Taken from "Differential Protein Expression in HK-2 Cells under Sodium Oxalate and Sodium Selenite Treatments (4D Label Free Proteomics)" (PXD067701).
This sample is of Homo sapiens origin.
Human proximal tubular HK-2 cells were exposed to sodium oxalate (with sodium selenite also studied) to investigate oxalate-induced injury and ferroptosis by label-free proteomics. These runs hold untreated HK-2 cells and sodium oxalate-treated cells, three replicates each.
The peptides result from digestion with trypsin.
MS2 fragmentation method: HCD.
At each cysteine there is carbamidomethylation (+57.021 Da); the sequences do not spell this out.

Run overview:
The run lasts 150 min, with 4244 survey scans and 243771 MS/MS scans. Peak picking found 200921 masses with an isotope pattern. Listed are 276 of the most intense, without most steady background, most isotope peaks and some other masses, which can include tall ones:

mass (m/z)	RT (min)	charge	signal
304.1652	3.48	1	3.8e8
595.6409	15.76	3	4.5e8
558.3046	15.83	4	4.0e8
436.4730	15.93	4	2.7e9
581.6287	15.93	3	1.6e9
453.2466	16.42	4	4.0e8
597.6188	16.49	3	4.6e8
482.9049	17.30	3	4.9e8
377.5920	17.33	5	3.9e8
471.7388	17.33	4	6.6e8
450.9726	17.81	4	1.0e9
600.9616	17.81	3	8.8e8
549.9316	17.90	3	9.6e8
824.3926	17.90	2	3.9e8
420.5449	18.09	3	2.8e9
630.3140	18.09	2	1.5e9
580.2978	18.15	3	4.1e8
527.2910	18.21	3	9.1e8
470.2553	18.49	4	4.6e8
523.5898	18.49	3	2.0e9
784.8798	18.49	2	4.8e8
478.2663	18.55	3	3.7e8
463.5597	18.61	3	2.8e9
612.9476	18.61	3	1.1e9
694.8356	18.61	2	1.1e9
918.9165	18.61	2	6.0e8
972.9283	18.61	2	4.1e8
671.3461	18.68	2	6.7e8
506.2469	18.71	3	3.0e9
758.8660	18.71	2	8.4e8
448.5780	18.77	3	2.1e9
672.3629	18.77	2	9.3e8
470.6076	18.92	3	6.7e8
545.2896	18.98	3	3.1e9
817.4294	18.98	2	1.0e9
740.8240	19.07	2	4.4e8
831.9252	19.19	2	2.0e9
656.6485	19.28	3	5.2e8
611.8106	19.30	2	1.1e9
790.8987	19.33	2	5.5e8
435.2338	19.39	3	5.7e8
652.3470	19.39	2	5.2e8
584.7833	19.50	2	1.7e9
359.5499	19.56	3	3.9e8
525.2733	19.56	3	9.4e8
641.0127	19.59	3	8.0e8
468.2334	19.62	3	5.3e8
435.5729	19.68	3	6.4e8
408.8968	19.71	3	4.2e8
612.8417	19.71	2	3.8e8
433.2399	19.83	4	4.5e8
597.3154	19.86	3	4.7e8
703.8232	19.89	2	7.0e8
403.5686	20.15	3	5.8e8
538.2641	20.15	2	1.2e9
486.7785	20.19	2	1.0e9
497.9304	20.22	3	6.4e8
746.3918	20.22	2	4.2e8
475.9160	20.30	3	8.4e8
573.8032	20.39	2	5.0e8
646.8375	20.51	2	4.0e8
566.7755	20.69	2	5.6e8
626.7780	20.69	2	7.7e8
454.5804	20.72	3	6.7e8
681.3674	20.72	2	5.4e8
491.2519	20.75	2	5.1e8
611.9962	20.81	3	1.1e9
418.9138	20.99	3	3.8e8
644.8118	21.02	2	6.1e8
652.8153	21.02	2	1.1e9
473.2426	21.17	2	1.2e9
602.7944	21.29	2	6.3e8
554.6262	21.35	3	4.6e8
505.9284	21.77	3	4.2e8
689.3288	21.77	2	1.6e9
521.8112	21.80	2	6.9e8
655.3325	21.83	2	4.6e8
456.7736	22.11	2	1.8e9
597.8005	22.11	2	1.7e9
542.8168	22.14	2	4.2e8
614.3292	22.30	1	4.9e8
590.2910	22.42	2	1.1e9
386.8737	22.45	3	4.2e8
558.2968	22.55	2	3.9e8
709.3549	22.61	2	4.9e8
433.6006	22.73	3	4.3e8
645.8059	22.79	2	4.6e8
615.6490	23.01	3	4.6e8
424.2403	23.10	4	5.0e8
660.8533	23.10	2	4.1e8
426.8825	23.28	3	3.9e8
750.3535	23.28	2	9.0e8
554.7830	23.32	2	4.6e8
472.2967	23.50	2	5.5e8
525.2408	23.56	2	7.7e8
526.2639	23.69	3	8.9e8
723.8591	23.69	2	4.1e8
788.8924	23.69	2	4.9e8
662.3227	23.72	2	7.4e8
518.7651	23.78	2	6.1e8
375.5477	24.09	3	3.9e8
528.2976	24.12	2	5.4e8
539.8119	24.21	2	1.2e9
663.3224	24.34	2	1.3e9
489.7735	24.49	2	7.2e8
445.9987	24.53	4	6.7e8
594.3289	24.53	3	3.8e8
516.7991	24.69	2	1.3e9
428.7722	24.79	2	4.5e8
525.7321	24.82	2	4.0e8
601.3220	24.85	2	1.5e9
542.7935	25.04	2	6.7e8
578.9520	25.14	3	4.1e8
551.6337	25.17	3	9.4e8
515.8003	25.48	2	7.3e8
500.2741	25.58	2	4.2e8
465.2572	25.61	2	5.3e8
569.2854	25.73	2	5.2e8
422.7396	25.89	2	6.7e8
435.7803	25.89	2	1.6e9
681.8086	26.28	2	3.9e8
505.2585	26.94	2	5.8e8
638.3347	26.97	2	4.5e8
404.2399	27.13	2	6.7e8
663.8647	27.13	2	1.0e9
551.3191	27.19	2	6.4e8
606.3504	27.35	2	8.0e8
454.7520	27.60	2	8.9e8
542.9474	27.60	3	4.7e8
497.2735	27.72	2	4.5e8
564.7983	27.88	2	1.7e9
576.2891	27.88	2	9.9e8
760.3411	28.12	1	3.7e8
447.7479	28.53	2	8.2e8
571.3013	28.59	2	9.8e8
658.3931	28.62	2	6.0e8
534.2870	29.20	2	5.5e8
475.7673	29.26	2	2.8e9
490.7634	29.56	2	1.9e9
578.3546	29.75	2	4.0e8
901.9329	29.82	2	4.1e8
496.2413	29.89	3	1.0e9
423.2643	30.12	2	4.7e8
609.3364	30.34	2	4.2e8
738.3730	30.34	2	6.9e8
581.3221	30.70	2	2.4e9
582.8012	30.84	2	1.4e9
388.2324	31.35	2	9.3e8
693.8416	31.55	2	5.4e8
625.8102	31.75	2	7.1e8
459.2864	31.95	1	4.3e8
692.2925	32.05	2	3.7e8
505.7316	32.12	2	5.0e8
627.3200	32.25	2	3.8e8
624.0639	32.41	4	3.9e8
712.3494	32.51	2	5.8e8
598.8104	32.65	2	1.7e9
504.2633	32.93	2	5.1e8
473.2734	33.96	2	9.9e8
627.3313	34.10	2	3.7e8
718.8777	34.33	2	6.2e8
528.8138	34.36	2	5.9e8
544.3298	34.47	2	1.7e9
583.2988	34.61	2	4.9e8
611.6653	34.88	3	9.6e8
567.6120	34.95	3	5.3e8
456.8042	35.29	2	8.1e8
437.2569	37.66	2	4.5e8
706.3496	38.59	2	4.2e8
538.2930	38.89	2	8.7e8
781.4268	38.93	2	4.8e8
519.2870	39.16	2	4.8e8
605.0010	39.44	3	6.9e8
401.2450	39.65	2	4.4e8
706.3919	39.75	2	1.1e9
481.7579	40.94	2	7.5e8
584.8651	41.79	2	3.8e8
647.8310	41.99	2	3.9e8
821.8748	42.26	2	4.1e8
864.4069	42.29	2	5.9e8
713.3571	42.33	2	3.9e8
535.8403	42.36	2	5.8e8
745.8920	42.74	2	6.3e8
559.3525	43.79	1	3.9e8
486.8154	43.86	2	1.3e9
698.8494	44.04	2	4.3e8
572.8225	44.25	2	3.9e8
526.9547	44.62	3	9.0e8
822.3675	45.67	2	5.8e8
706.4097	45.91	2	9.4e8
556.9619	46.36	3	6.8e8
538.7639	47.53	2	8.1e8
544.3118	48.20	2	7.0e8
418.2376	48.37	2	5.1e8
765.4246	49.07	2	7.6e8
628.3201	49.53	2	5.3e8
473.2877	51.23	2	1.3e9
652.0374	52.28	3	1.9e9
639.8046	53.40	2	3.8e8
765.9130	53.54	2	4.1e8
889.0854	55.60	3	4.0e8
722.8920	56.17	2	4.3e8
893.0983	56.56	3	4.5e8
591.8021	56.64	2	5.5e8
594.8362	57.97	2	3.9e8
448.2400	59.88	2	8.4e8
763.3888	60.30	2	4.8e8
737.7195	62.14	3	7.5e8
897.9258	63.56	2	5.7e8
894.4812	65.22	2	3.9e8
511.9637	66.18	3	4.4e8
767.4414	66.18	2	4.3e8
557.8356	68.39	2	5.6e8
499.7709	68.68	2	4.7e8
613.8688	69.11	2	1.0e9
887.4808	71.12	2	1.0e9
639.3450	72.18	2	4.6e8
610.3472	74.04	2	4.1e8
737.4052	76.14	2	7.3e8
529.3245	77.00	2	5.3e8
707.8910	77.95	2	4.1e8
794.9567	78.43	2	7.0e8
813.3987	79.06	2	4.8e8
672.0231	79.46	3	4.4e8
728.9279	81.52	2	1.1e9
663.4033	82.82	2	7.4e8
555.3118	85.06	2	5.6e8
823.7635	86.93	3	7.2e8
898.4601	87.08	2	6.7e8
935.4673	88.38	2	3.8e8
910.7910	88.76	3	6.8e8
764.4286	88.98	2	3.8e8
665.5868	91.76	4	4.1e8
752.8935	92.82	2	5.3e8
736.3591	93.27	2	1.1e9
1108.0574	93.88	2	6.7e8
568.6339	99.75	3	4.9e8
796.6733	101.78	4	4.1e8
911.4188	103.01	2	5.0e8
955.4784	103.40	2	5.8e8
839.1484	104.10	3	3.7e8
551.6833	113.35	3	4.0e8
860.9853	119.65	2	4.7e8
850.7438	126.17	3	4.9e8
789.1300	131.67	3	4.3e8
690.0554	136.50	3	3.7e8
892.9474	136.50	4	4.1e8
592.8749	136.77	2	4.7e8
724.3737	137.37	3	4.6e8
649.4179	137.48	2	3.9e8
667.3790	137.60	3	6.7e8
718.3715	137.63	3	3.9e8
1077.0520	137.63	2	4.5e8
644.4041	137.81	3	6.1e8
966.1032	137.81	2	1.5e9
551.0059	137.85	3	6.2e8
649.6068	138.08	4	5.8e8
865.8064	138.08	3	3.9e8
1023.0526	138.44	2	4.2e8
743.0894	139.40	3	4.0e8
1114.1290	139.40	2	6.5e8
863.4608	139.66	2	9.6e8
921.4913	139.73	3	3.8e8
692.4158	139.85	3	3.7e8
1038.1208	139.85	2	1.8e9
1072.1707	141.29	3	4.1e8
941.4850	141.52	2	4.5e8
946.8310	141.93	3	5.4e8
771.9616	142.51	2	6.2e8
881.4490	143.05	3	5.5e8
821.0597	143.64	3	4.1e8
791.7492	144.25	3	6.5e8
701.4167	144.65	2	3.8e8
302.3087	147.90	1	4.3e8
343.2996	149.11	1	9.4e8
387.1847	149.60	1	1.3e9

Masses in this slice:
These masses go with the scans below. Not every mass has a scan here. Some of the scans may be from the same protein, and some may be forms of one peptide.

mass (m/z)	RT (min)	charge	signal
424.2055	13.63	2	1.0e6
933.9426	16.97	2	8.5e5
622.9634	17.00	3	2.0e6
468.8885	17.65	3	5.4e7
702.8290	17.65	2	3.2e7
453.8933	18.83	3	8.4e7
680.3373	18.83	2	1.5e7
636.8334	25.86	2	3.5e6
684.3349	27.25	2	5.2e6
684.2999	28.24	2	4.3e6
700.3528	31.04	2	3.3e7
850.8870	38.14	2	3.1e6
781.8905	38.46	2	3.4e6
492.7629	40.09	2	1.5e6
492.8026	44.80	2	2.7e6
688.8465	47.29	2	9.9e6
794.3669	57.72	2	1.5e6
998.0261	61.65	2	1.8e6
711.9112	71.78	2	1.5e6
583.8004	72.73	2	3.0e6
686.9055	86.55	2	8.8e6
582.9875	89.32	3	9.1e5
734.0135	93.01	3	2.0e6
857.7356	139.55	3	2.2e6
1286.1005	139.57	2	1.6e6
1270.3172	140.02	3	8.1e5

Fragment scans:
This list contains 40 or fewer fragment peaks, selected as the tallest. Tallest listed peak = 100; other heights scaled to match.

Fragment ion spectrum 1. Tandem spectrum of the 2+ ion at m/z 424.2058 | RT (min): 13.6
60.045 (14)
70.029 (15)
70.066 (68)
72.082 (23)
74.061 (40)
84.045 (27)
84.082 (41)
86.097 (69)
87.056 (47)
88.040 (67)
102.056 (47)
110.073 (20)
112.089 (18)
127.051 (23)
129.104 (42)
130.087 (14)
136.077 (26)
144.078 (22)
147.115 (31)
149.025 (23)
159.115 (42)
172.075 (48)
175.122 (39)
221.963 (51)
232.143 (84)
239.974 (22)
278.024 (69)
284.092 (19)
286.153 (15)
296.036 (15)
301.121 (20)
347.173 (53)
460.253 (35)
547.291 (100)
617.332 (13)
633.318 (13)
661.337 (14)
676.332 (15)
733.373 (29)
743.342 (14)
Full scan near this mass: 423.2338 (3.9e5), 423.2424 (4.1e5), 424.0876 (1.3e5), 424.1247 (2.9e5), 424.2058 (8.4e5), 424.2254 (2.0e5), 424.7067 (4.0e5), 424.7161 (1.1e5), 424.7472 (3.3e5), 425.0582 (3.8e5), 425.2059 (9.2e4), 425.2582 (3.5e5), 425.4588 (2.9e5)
Assignment: NGESLDGR (almost certain, 99%)
From: RNA-binding protein 3 (RBM3, P98179)
Labelled peaks: 60.05: imm(S), 84.05: imm(E-H2O), 86.10: imm(L/I), 87.06: a1, 88.04: imm(D), 102.06: imm(E), 112.09: imm(R-NH3), 144.08: a2, 172.08: b2, 175.12: y1, 232.14: y2, 284.09: b3-NH3, 301.12: b3, 347.17: y3, 460.25: y4, 547.29: y5, 676.33: y6

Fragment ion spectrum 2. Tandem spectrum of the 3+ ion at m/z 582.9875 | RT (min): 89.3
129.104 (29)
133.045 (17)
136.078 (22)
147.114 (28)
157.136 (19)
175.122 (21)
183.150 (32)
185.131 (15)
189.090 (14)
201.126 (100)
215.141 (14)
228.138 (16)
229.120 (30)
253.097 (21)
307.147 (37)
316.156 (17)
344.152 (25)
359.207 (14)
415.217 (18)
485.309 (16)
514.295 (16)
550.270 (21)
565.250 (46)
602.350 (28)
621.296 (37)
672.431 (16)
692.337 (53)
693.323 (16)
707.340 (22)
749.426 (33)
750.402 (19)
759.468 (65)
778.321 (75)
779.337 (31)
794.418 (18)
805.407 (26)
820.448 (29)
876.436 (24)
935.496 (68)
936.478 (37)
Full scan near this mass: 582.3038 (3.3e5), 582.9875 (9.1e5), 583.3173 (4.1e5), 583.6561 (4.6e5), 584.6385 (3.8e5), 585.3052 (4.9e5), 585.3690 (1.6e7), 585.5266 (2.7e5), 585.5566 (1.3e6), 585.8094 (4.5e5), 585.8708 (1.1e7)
Assignment: DHFSSFGPISEVVVVK (more likely than not, 70%)
From: RNA-binding protein 3 (RBM3, P98179), if the peptide is right
Labelled peaks: 129.10: y1-H2O, 147.11: y1, 253.10: b2, 485.31: y9++, 672.43: y6, 759.47: y7, 778.32: b7

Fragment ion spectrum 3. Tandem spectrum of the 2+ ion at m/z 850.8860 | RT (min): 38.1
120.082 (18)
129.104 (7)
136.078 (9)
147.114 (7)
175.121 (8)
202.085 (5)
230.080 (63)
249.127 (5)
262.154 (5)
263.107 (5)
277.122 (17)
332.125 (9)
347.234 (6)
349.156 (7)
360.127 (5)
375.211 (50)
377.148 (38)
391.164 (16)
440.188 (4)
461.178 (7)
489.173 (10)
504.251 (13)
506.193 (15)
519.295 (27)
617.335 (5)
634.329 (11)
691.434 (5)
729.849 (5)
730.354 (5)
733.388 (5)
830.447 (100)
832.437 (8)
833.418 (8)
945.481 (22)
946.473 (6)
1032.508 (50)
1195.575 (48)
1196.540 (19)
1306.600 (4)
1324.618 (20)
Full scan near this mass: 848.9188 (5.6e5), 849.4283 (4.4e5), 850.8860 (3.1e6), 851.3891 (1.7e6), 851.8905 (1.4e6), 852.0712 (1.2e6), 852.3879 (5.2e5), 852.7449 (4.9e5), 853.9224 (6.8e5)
Assignment: DNFEYSDPVDGSISR (almost certain, 99%)
From: Phosphoglucomutase-1 (PGM1, P36871)
Labelled peaks: 120.08: imm(F), 136.08: imm(Y), 175.12: y1, 202.09: a2, 230.08: b2, 249.13: FE-CO internal, 262.15: y2, 277.12: FE internal, 349.16: a3, 360.13: b3-NH3, 377.15: b3, 391.16: NFE internal, 440.19: FEY internal, 506.19: b4, 519.30: y5, 634.33: y6, 733.39: y7, 830.45: y8, 945.48: y9, 1032.51: y10, 1195.58: y11, 1306.60: y12-H2O, 1324.62: y12

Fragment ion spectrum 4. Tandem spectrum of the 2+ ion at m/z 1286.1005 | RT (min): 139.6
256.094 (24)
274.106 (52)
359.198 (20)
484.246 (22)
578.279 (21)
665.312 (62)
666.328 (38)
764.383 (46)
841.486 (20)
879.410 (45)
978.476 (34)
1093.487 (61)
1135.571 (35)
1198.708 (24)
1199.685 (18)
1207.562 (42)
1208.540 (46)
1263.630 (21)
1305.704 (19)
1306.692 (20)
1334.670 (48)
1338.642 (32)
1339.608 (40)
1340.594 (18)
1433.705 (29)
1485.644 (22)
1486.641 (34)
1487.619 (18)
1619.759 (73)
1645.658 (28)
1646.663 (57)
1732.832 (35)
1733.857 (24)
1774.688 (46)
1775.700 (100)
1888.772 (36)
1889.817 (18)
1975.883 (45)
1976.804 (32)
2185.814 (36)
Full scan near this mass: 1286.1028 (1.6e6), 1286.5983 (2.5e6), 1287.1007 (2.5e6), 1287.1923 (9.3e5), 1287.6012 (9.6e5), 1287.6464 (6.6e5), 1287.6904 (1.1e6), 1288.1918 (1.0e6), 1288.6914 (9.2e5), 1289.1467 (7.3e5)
Assignment: ASDLPLSIECFMNDVDVSGTMNR (almost certain, 99%)
From: Heat shock 70 kDa protein 4 (HSPA4, P34932)
Labelled peaks: 256.09: b3-H2O, 274.11: b3, 484.25: b5, 578.28: y5, 665.31: y6, 764.38: y7, 879.41: y8, 978.48: y9, 1093.49: y10, 1207.56: y11, 1485.64: y13, 1486.64: y13 13C, 1889.82: b17-NH3, 1975.88: b18-H2O

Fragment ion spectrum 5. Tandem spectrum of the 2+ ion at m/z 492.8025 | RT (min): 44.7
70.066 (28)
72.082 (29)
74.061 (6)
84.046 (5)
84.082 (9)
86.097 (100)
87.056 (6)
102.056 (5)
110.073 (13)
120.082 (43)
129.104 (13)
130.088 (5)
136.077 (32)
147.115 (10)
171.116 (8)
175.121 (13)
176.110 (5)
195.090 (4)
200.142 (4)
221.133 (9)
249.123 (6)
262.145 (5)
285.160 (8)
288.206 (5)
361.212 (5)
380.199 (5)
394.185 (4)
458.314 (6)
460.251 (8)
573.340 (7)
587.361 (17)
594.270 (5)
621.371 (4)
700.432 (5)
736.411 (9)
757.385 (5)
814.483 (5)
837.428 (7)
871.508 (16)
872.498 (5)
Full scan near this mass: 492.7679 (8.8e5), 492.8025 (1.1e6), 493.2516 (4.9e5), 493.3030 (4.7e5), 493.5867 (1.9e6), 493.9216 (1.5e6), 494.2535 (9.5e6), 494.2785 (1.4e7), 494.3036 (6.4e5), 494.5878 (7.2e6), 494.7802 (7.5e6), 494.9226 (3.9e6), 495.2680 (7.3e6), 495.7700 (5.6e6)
Assignment: IGNIELGIR (almost certain, 99%)
From: Microtubule-associated protein 1B (MAP1B, P46821)
Labelled peaks: 84.05: imm(E-H2O), 86.10: imm(L/I), 87.06: imm(N), 102.06: imm(E), 171.12: b2, 175.12: y1, 285.16: b3, 288.21: y2, 458.31: y4, 587.36: y5, 700.43: y6, 814.48: y7, 871.51: y8

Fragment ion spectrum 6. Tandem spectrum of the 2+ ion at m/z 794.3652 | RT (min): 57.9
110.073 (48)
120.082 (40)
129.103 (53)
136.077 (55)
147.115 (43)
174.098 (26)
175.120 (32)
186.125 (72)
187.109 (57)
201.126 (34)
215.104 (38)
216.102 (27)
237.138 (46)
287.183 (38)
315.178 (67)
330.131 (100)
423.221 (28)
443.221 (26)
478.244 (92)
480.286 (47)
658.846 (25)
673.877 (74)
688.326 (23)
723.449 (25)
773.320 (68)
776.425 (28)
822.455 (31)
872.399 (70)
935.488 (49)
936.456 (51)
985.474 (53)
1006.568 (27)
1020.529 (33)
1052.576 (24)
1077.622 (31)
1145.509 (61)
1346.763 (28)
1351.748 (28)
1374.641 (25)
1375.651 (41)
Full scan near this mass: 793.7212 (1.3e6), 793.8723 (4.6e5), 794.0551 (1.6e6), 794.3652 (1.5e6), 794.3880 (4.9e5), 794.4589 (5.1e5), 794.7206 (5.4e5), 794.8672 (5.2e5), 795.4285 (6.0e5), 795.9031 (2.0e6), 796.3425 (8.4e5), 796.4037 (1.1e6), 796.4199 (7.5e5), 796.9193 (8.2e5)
Assignment: DVDLCLVSSCEYK (almost certain, 99%)
From: Microtubule-associated protein 1B (MAP1B, P46821)
Labelled peaks: 129.10: y1-H2O, 136.08: imm(Y), 147.12: y1, 187.11: a2, 215.10: b2, 330.13: b3, 443.22: b4, 773.32: y6, 872.40: y7, 985.47: y8, 1145.51: y9

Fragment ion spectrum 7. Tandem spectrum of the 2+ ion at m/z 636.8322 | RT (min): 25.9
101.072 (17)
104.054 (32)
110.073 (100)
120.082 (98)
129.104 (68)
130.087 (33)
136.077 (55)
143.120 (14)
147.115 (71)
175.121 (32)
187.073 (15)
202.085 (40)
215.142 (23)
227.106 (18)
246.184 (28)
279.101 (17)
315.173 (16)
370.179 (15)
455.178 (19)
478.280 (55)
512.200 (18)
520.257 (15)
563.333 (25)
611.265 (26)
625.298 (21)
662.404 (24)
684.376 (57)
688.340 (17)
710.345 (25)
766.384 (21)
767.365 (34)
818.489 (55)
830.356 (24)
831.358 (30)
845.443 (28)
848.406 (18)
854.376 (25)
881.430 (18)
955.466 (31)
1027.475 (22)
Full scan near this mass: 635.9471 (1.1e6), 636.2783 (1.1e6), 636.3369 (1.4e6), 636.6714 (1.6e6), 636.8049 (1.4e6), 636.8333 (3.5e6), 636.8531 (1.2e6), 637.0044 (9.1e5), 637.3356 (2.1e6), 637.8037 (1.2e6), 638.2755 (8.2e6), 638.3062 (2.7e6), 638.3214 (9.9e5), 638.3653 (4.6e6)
Assignment: DAMHGVVGPYVK (almost certain, 99%)
From: Phosphoglucomutase-1 (PGM1, P36871)
Labelled peaks: 104.05: imm(M), 110.07: imm(H), 129.10: y1-H2O, 130.09: y1-NH3, 136.08: imm(Y), 147.12: y1, 187.07: b2, 246.18: y2, 455.18: b4, 478.28: y9++, 512.20: b5, 563.33: y5, 611.27: b6, 662.40: y6, 710.35: b7, 767.37: b8, 818.49: y8, 1027.48: b10

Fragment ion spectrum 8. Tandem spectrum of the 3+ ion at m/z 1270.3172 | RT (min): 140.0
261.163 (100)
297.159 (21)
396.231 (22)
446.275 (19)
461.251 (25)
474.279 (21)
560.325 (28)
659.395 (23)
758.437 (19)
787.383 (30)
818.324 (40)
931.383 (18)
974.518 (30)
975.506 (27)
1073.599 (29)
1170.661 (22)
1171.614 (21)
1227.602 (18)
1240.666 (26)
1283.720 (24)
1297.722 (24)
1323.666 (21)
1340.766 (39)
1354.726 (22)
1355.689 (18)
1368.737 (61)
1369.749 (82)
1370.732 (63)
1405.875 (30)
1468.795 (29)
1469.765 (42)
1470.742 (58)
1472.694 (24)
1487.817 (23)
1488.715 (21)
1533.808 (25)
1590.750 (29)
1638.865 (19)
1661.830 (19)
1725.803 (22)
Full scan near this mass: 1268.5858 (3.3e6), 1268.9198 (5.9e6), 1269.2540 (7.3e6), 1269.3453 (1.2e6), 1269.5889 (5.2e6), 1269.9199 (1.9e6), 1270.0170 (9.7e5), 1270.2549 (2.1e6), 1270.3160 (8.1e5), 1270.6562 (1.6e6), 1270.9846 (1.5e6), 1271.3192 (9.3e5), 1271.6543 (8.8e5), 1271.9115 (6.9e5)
Assignment: LFVGGLNFNTDEQALEDHFSSFGPISEVVVVK[Carbamyl]DR (about even, 40%)
From: RNA-binding protein 3 (RBM3, P98179), if the peptide is right
Labelled peaks: 261.16: b2, 461.25: y3, 474.28: b5, 560.33: y4, 659.40: y5, 758.44: y6, 1073.60: y9, 1283.72: y11, 1340.77: y12, 1472.69: y26-NH3++, 1487.82: y13, 1488.72: b14-H2O

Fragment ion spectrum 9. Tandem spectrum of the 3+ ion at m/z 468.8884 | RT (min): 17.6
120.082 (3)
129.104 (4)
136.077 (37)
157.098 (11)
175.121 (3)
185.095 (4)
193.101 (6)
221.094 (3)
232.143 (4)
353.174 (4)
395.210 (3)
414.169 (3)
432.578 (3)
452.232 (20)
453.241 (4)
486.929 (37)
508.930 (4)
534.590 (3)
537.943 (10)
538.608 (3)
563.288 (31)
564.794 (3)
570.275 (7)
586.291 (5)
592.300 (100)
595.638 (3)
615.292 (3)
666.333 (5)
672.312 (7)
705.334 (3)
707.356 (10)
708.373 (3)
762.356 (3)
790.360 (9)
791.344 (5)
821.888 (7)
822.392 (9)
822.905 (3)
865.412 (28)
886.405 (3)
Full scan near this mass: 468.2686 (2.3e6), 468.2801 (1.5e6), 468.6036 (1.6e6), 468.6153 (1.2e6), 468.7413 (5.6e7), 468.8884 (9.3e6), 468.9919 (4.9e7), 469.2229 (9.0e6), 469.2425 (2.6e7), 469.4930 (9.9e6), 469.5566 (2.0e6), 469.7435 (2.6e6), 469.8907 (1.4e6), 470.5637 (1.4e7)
Assignment: DSRPGGYGYGYGR (highly likely, 95%)
From: RNA-binding protein 3 (RBM3, P98179)
Labelled peaks: 136.08: imm(Y), 175.12: y1, 232.14: y2, 395.21: y3, 452.23: y4, 570.28: b6, 615.29: y5, 672.31: y6, 790.36: b8

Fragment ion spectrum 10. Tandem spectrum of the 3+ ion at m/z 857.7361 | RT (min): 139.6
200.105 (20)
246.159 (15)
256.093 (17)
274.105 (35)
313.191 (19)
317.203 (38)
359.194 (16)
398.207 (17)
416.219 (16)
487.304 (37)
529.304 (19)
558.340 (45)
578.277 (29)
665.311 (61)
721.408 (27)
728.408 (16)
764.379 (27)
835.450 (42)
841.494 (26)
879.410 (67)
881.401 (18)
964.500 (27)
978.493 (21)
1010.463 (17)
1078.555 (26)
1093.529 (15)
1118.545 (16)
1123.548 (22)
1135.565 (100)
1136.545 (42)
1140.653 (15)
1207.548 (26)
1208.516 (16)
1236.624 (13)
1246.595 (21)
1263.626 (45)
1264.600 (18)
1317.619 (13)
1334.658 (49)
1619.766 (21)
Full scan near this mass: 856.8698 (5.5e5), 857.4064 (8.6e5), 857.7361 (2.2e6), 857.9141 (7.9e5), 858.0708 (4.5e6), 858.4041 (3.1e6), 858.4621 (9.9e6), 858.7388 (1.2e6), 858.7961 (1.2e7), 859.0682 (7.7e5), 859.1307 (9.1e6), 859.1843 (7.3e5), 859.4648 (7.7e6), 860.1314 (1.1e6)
The same neutral mass as scan 4, in a different charge state and at about the same time. Shared peaks include scan 4's b3, y5, y6, y7, y8 and y11.
Assignment: ASDLPLSIECFMNDVDVSGTMNR (highly likely, 90%)
From: Heat shock 70 kDa protein 4 (HSPA4, P34932)
Labelled peaks: 256.09: b3-H2O, 274.11: b3, 578.28: y5, 665.31: y6, 764.38: y7, 879.41: y8, 1207.55: y11

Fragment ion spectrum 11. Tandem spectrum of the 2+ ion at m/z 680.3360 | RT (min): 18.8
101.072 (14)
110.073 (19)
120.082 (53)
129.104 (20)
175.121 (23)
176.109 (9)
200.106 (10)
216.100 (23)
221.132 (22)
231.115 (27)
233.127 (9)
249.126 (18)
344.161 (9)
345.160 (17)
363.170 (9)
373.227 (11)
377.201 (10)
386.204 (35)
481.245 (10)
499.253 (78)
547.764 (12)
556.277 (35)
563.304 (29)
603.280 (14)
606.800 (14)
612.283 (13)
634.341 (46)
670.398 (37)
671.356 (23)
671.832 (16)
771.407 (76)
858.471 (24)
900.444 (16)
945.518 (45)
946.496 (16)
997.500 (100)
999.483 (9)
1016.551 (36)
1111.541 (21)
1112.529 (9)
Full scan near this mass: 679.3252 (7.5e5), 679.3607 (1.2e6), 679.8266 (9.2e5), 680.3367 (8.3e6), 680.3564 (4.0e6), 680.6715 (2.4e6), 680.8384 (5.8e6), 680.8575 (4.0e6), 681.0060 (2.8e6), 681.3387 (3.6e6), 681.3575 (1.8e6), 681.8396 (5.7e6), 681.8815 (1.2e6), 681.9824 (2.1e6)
Assignment: FTNPEHASVAMR (almost certain, 99%)
From: RNA-binding protein 3 (RBM3, P98179)
Labelled peaks: 110.07: imm(H), 120.08: imm(F), 175.12: y1, 216.10: TN internal, 221.13: a2, 231.12: b2-H2O, 249.13: b2, 345.16: b3-H2O, 363.17: b3, 377.20: y3, 386.20: y7++, 499.25: y9++, 547.76: y10-NH3++, 556.28: y10++, 563.30: y5, 606.80: y11++, 634.34: y6, 771.41: y7, 900.44: y8, 997.50: y9, 1111.54: y10

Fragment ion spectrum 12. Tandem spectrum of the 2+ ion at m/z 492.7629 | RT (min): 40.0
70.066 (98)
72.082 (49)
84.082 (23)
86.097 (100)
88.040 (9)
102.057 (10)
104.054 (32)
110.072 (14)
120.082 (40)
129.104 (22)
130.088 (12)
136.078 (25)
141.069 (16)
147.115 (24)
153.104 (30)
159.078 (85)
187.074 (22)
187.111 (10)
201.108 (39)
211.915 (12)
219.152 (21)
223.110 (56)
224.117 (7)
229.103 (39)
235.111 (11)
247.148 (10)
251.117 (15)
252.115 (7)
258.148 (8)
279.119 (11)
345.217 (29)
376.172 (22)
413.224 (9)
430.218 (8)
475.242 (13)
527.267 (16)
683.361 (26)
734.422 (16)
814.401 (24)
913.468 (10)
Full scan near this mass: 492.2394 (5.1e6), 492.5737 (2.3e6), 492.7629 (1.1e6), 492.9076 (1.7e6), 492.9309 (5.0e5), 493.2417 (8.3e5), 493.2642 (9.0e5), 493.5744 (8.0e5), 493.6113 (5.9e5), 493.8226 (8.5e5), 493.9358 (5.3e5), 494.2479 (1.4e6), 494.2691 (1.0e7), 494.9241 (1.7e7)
Assignment: no reliable match

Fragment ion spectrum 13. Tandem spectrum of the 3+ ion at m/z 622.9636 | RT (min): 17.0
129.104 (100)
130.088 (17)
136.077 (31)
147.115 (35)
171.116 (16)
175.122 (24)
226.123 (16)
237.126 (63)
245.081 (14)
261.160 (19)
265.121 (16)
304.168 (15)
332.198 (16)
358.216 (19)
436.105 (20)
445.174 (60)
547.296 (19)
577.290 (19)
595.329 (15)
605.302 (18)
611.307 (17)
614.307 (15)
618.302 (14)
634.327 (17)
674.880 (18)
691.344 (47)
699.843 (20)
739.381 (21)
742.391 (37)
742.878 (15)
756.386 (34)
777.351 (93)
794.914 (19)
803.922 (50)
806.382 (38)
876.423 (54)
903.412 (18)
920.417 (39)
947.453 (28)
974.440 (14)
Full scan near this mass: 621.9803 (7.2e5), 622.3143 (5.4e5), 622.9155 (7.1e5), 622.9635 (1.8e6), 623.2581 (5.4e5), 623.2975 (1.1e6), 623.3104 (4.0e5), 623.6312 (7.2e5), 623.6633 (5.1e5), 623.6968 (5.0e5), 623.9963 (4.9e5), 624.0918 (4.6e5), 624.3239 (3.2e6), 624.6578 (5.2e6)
Assignment: KQEEFDVANN[Deamidated]GSSQANK (almost certain, 98%)
From: Tripeptidyl-peptidase 2 (TPP2, P29144)
Labelled peaks: 129.10: y1-H2O, 130.09: y1-NH3, 147.12: y1, 261.16: y2, 332.20: y3, 358.22: a3, 547.30: y5, 634.33: y6, 691.34: y7, 777.35: b6, 806.38: y8, 876.42: b7, 920.42: y9, 947.45: b8, 974.44: y10-NH3

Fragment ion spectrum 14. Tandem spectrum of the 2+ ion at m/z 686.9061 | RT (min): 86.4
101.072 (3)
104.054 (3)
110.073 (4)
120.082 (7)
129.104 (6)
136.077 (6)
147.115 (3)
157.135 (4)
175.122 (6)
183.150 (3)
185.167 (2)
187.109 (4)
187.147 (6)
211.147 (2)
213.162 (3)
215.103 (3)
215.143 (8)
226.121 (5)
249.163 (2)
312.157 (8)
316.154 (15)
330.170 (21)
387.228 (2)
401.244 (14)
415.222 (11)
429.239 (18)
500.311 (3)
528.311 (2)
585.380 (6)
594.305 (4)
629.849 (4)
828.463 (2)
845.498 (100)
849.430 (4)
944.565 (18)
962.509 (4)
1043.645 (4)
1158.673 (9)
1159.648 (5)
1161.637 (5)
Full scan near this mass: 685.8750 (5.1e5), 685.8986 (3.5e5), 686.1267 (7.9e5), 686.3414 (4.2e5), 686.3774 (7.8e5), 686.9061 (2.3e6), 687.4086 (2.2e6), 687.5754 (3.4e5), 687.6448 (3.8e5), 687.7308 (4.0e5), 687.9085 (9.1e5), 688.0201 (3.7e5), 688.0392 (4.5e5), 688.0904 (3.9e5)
Assignment: ITDVVPYPISLR (almost certain, 99%)
From: Heat shock 70 kDa protein 4 (HSPA4, P34932)
Labelled peaks: 136.08: imm(Y), 175.12: y1, 187.15: a2, 211.15: PI internal, 215.14: b2, 312.16: b3-H2O, 316.15: TDV internal, 330.17: b3, 401.24: a4, 415.22: TDVV internal, 429.24: b4, 528.31: b5, 585.38: y5, 828.46: y7-NH3, 845.50: y7, 944.57: y8, 1043.65: y9, 1158.67: y10

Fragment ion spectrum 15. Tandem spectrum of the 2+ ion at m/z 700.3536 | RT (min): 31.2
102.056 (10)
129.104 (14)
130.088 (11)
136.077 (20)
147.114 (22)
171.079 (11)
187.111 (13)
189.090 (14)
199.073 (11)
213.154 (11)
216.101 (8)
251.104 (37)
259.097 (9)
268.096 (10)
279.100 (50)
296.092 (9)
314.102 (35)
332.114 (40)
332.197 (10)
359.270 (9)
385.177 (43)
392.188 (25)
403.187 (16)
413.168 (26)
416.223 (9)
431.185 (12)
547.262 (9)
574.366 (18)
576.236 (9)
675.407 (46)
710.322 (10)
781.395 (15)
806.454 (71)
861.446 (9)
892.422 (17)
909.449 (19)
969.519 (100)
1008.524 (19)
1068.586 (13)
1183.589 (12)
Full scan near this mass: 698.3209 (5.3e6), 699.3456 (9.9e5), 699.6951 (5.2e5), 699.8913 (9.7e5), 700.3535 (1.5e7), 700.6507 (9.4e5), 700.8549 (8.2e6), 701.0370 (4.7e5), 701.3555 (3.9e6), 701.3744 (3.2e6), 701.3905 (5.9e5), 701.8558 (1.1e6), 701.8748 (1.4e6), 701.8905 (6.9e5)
Assignment: DYLVQNTSFANK (almost certain, 99%)
From: Tripeptidyl-peptidase 2 (TPP2, P29144)
Labelled peaks: 129.10: y1-H2O, 130.09: y1-NH3, 136.08: imm(Y), 147.11: y1, 251.10: a2, 279.10: b2, 332.20: y3, 392.19: b3, 781.40: y7, 892.42: y8-NH3, 909.45: y8, 1008.52: y9

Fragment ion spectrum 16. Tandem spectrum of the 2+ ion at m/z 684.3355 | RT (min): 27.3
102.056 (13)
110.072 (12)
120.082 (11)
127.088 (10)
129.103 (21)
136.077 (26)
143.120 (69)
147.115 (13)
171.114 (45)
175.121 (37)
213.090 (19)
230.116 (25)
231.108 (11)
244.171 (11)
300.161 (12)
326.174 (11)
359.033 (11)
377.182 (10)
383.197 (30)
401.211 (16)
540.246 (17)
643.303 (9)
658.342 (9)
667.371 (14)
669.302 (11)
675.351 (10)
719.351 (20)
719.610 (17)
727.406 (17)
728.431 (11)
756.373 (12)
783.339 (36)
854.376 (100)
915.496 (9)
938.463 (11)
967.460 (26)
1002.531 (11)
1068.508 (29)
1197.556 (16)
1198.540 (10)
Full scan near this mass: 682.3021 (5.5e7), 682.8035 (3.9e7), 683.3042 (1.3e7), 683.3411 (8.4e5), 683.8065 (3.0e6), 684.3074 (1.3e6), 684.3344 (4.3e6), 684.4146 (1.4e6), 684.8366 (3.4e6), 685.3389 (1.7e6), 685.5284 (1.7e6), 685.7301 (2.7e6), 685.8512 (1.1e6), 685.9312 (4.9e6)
Assignment: GIETIANEYSDR (almost certain, 99%)
From: Heat shock 70 kDa protein 4 (HSPA4, P34932) (or a close relative)
Labelled peaks: 102.06: imm(E), 136.08: imm(Y), 143.12: a2, 171.11: b2, 175.12: y1, 300.16: b3, 377.18: y3, 383.20: b4-H2O, 401.21: b4, 540.25: y4, 669.30: y5, 783.34: y6, 854.38: y7, 967.46: y8, 1068.51: y9, 1197.56: y10

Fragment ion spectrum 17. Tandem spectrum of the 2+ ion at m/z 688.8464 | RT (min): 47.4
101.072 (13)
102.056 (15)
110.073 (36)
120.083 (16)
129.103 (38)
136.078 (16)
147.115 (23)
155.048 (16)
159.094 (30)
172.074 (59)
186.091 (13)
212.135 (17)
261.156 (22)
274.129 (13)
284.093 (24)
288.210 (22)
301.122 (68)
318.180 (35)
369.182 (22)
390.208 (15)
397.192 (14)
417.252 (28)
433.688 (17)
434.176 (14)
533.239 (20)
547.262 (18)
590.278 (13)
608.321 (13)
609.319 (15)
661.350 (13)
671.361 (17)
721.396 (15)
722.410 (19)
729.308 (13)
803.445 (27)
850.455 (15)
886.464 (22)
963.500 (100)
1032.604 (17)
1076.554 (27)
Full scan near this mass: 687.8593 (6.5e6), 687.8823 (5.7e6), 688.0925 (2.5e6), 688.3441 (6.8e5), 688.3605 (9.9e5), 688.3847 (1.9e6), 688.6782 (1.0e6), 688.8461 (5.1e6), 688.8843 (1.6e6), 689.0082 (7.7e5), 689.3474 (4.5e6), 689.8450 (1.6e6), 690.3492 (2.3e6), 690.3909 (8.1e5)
Assignment: GNEICLCIVGNK (almost certain, 99%)
From: Ras-related protein Rab-21 (RAB21, Q9UL25)
Labelled peaks: 102.06: imm(E), 129.10: y1-H2O, 147.12: y1, 155.05: b2-NH3, 172.07: b2, 261.16: y2, 284.09: b3-NH3, 301.12: b3, 318.18: y3, 417.25: y4, 803.45: y7, 963.50: y8, 1076.55: y9

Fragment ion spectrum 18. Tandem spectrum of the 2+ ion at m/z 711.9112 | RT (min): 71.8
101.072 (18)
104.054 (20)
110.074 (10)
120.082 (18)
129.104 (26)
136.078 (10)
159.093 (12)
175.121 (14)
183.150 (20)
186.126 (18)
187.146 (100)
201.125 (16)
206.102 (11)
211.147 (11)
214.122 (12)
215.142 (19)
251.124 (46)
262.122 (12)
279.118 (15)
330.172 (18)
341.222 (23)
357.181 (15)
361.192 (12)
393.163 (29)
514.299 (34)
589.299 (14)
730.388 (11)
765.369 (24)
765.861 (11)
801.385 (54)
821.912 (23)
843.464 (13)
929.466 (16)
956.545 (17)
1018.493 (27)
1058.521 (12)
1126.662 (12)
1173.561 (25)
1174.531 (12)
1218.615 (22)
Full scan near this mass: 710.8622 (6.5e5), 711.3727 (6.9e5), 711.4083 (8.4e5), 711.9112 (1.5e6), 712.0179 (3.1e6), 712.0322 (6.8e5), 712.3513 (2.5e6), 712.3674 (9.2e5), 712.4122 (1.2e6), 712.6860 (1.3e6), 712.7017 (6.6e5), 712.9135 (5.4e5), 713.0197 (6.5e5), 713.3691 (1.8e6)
Assignment: APQGLLLTDPIER (highly likely, 90%)
From: Golgin subfamily A member 7 (GOLGA7, Q7Z5G4)
Labelled peaks: 101.07: imm(Q), 175.12: y1, 357.18: y6-NH3++, 514.30: y4, 730.39: y6, 843.46: y7, 956.55: y8, 1126.66: y10

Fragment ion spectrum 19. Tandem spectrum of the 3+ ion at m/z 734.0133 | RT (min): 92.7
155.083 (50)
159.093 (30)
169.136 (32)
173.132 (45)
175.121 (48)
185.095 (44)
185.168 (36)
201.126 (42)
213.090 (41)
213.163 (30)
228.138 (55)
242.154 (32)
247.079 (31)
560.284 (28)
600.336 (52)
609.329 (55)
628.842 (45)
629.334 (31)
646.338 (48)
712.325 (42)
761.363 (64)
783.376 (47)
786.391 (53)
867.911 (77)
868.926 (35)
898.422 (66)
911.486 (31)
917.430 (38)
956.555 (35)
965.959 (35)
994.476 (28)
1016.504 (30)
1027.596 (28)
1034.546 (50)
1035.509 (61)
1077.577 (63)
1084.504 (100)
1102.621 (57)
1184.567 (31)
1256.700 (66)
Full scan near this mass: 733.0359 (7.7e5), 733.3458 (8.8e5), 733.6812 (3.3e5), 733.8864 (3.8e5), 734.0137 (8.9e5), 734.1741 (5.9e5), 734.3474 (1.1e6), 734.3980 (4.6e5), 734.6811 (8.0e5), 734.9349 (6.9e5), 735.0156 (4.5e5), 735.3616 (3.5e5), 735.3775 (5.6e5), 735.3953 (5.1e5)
Assignment: DPGPVYDCLVWHDGEVWR (highly likely, 90%)
From: Tripeptidyl-peptidase 2 (TPP2, P29144)
Labelled peaks: 159.09: imm(W), 175.12: y1, 185.10: a2, 213.09: b2, 646.34: y5, 761.36: y6, 867.91: y13++, 898.42: y7, 917.43: y14++, 965.96: y15++, 994.48: y16++, 1084.50: y8

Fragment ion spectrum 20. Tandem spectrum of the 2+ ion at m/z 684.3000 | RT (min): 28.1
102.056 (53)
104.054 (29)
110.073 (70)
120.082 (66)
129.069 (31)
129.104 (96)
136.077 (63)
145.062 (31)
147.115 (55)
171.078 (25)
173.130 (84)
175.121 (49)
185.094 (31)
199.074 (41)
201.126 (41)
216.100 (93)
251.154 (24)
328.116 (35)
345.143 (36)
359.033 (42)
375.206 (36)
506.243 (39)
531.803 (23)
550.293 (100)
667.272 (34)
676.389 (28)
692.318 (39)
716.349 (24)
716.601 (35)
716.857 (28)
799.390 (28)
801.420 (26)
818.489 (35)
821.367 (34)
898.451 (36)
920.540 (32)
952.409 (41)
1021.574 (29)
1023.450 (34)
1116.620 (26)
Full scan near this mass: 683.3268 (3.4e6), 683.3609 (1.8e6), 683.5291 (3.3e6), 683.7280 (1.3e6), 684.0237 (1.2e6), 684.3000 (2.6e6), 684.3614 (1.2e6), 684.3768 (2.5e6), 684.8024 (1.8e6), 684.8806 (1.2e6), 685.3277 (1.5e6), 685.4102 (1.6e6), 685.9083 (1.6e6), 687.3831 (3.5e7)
Assignment: TNEAMEWMNNK (almost certain, 99%)
From: Heat shock 70 kDa protein 4 (HSPA4, P34932)
Labelled peaks: 102.06: imm(E), 104.05: imm(M), 129.10: y1-H2O, 147.12: y1, 199.07: b2-NH3, 216.10: b2, 328.12: b3-NH3, 345.14: b3, 375.21: y3, 506.24: y4, 692.32: y5, 821.37: y6, 952.41: y7, 1023.45: y8

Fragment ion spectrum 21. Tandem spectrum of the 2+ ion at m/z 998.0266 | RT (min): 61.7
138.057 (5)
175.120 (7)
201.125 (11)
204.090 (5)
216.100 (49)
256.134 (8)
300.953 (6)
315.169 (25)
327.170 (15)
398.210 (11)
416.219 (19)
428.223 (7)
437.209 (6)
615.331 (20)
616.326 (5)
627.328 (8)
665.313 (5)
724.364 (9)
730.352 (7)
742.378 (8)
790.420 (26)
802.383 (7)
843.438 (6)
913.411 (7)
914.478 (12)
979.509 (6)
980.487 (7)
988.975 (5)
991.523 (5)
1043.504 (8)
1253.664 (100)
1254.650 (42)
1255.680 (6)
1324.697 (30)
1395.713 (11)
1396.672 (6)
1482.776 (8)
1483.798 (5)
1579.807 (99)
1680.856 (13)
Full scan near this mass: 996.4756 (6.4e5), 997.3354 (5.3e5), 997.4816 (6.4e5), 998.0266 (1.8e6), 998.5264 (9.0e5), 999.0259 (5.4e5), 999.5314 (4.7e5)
Assignment: SQVTPSAAPLEALDGGTGPAR (almost certain, 99%)
From: Low-density lipoprotein receptor-related protein 10 (LRP10, Q7Z4F1)
Labelled peaks: 175.12: y1, 201.13: VT internal, 216.10: b2, 315.17: b3, 327.17: PSAA internal, 398.21: b4-H2O, 416.22: b4, 615.33: y7, 627.33: y13++, 724.36: b8-H2O, 730.35: y8, 742.38: b8, 790.42: y17++, 843.44: y9, 914.48: y10, 1043.50: y11, 1253.66: y13, 1324.70: y14, 1395.71: y15, 1482.78: y16, 1579.81: y17, 1680.86: y18

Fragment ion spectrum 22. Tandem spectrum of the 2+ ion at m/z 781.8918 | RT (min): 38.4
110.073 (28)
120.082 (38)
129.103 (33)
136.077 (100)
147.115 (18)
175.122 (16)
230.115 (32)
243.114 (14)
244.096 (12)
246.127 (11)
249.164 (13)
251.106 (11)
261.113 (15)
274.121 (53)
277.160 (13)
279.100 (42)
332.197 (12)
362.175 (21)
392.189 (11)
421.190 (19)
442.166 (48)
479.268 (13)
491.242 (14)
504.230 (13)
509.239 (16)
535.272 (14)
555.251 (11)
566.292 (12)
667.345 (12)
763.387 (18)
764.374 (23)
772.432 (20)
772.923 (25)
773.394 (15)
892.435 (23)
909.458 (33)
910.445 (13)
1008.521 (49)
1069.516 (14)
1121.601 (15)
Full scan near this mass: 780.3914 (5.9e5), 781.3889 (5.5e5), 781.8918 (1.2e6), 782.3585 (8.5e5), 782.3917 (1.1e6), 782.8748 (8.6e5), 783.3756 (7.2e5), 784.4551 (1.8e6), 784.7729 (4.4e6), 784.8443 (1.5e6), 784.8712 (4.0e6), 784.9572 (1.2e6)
Compared with scan 15, the neutral mass is about 163.08 Da heavier. Recurring here: scan 15's y1, y3, y8 and y9. Moved by the same mass: scan 15's b2 to 442.17 (b3 here), b3 to 555.25 (b4 here).
Assignment: YDYLVQNTSFANK (almost certain, 99%)
From: Tripeptidyl-peptidase 2 (TPP2, P29144)
Labelled peaks: 120.08: imm(F), 129.10: y1-H2O, 136.08: imm(Y), 147.12: y1, 249.16: YL-CO internal, 251.11: a2, 277.16: YL internal, 279.10: b2, 332.20: y3, 392.19: DYL internal, 442.17: b3, 479.27: y4, 555.25: b4, 566.29: y5, 667.35: y6, 763.39: y7-H2O, 764.37: b6-H2O, 892.44: y8-NH3, 909.46: y8, 1008.52: y9, 1121.60: y10

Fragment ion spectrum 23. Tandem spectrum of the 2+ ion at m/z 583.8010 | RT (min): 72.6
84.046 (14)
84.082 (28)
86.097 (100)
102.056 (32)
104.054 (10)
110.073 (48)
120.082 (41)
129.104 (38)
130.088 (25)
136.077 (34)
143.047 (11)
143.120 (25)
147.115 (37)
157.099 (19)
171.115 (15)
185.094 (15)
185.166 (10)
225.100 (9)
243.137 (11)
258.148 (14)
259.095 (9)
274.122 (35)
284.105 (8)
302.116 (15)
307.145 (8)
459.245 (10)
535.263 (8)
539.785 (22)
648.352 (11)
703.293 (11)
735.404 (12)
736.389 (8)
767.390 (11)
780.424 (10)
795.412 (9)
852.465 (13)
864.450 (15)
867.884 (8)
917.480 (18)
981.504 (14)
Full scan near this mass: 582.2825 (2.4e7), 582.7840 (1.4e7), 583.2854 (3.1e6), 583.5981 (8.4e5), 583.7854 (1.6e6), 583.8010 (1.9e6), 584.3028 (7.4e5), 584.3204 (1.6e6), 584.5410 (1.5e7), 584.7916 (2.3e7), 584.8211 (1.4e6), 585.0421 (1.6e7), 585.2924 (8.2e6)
Assignment: EELFLDLCK (highly likely, 90%); else KENFEVLCK (less likely, 10%)
From: Ras-related protein Rab-21 (RAB21, Q9UL25)
Labelled peaks for the first candidate: 84.05: imm(E-H2O), 84.08: imm(K-NH3), 86.10: imm(L/I), 102.06: a1, 120.08: imm(F), 129.10: y1-H2O, 130.09: y1-NH3, 147.12: y1, 259.10: b2, 307.15: y2, 535.26: y4, 648.35: y5, 795.41: y6

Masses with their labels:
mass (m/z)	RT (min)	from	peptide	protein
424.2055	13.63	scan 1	NGESLDGR	RBM3
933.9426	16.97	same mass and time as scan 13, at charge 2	KQEEFDVANN[Deamidated]GSSQANK	TPP2
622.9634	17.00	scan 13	KQEEFDVANN[Deamidated]GSSQANK	TPP2
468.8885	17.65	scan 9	DSRPGGYGYGYGR	RBM3
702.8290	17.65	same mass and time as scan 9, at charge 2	DSRPGGYGYGYGR	RBM3
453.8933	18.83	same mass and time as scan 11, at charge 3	FTNPEHASVAMR	RBM3
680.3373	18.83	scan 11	FTNPEHASVAMR	RBM3
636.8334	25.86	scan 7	DAMHGVVGPYVK	PGM1
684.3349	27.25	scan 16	GIETIANEYSDR	HSPA4 (or a close relative)
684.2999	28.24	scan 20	TNEAMEWMNNK	HSPA4
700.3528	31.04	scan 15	DYLVQNTSFANK	TPP2
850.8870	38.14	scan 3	DNFEYSDPVDGSISR	PGM1
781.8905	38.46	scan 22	YDYLVQNTSFANK	TPP2
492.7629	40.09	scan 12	no label	-
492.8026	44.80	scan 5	IGNIELGIR	MAP1B
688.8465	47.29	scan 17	GNEICLCIVGNK	RAB21
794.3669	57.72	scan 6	DVDLCLVSSCEYK	MAP1B
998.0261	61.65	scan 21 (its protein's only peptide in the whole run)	SQVTPSAAPLEALDGGTGPAR	LRP10 (rests on one peptide)
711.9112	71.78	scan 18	APQGLLLTDPIER	GOLGA7
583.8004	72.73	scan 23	EELFLDLCK	RAB21
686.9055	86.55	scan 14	ITDVVPYPISLR	HSPA4
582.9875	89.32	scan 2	DHFSSFGPISEVVVVK (uncertain)	RBM3, if the peptide is right
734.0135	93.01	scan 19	DPGPVYDCLVWHDGEVWR	TPP2
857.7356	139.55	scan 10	ASDLPLSIECFMNDVDVSGTMNR	HSPA4
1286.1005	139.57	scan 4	ASDLPLSIECFMNDVDVSGTMNR	HSPA4
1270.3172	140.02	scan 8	LFVGGLNFNTDEQALEDHFSSFGPISEVVVVK[Carbamyl]DR (only a guess)	RBM3, if the peptide is right

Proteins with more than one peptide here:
- Scans 1, 9 and 11: 3 peptides of RNA-binding protein 3 (RBM3, P98179). These scans cover residues 54-65, 68-75 and 119-131 of its 157 residues. Scans 2 and 8 may belong here too.
- Scans 3 and 7: 2 peptides of Phosphoglucomutase-1 (PGM1, P36871). These scans cover residues 223-234 and 472-486 of its 562 residues.
- Scans 4, 10, 14, 16 and 20: 4 peptides of Heat shock 70 kDa protein 4 (HSPA4, P34932). These scans cover residues 22-33, 281-303, 394-405 and 738-748 of its 840 residues. 1 of the peptides could also come from a close relative.
- Scans 5 and 6: 2 peptides of Microtubule-associated protein 1B (MAP1B, P46821). These scans cover residues 56-64 and 2079-2091 of its 2468 residues.
- Scans 13, 15, 19 and 22: 4 peptides of Tripeptidyl-peptidase 2 (TPP2, P29144). These scans cover residues 152-168, 190-207 and 508-520 of its 1249 residues.
- Scans 17 and 23: 2 peptides of Ras-related protein Rab-21 (RAB21, Q9UL25). These scans cover residues 122-133 and 170-178 of its 225 residues.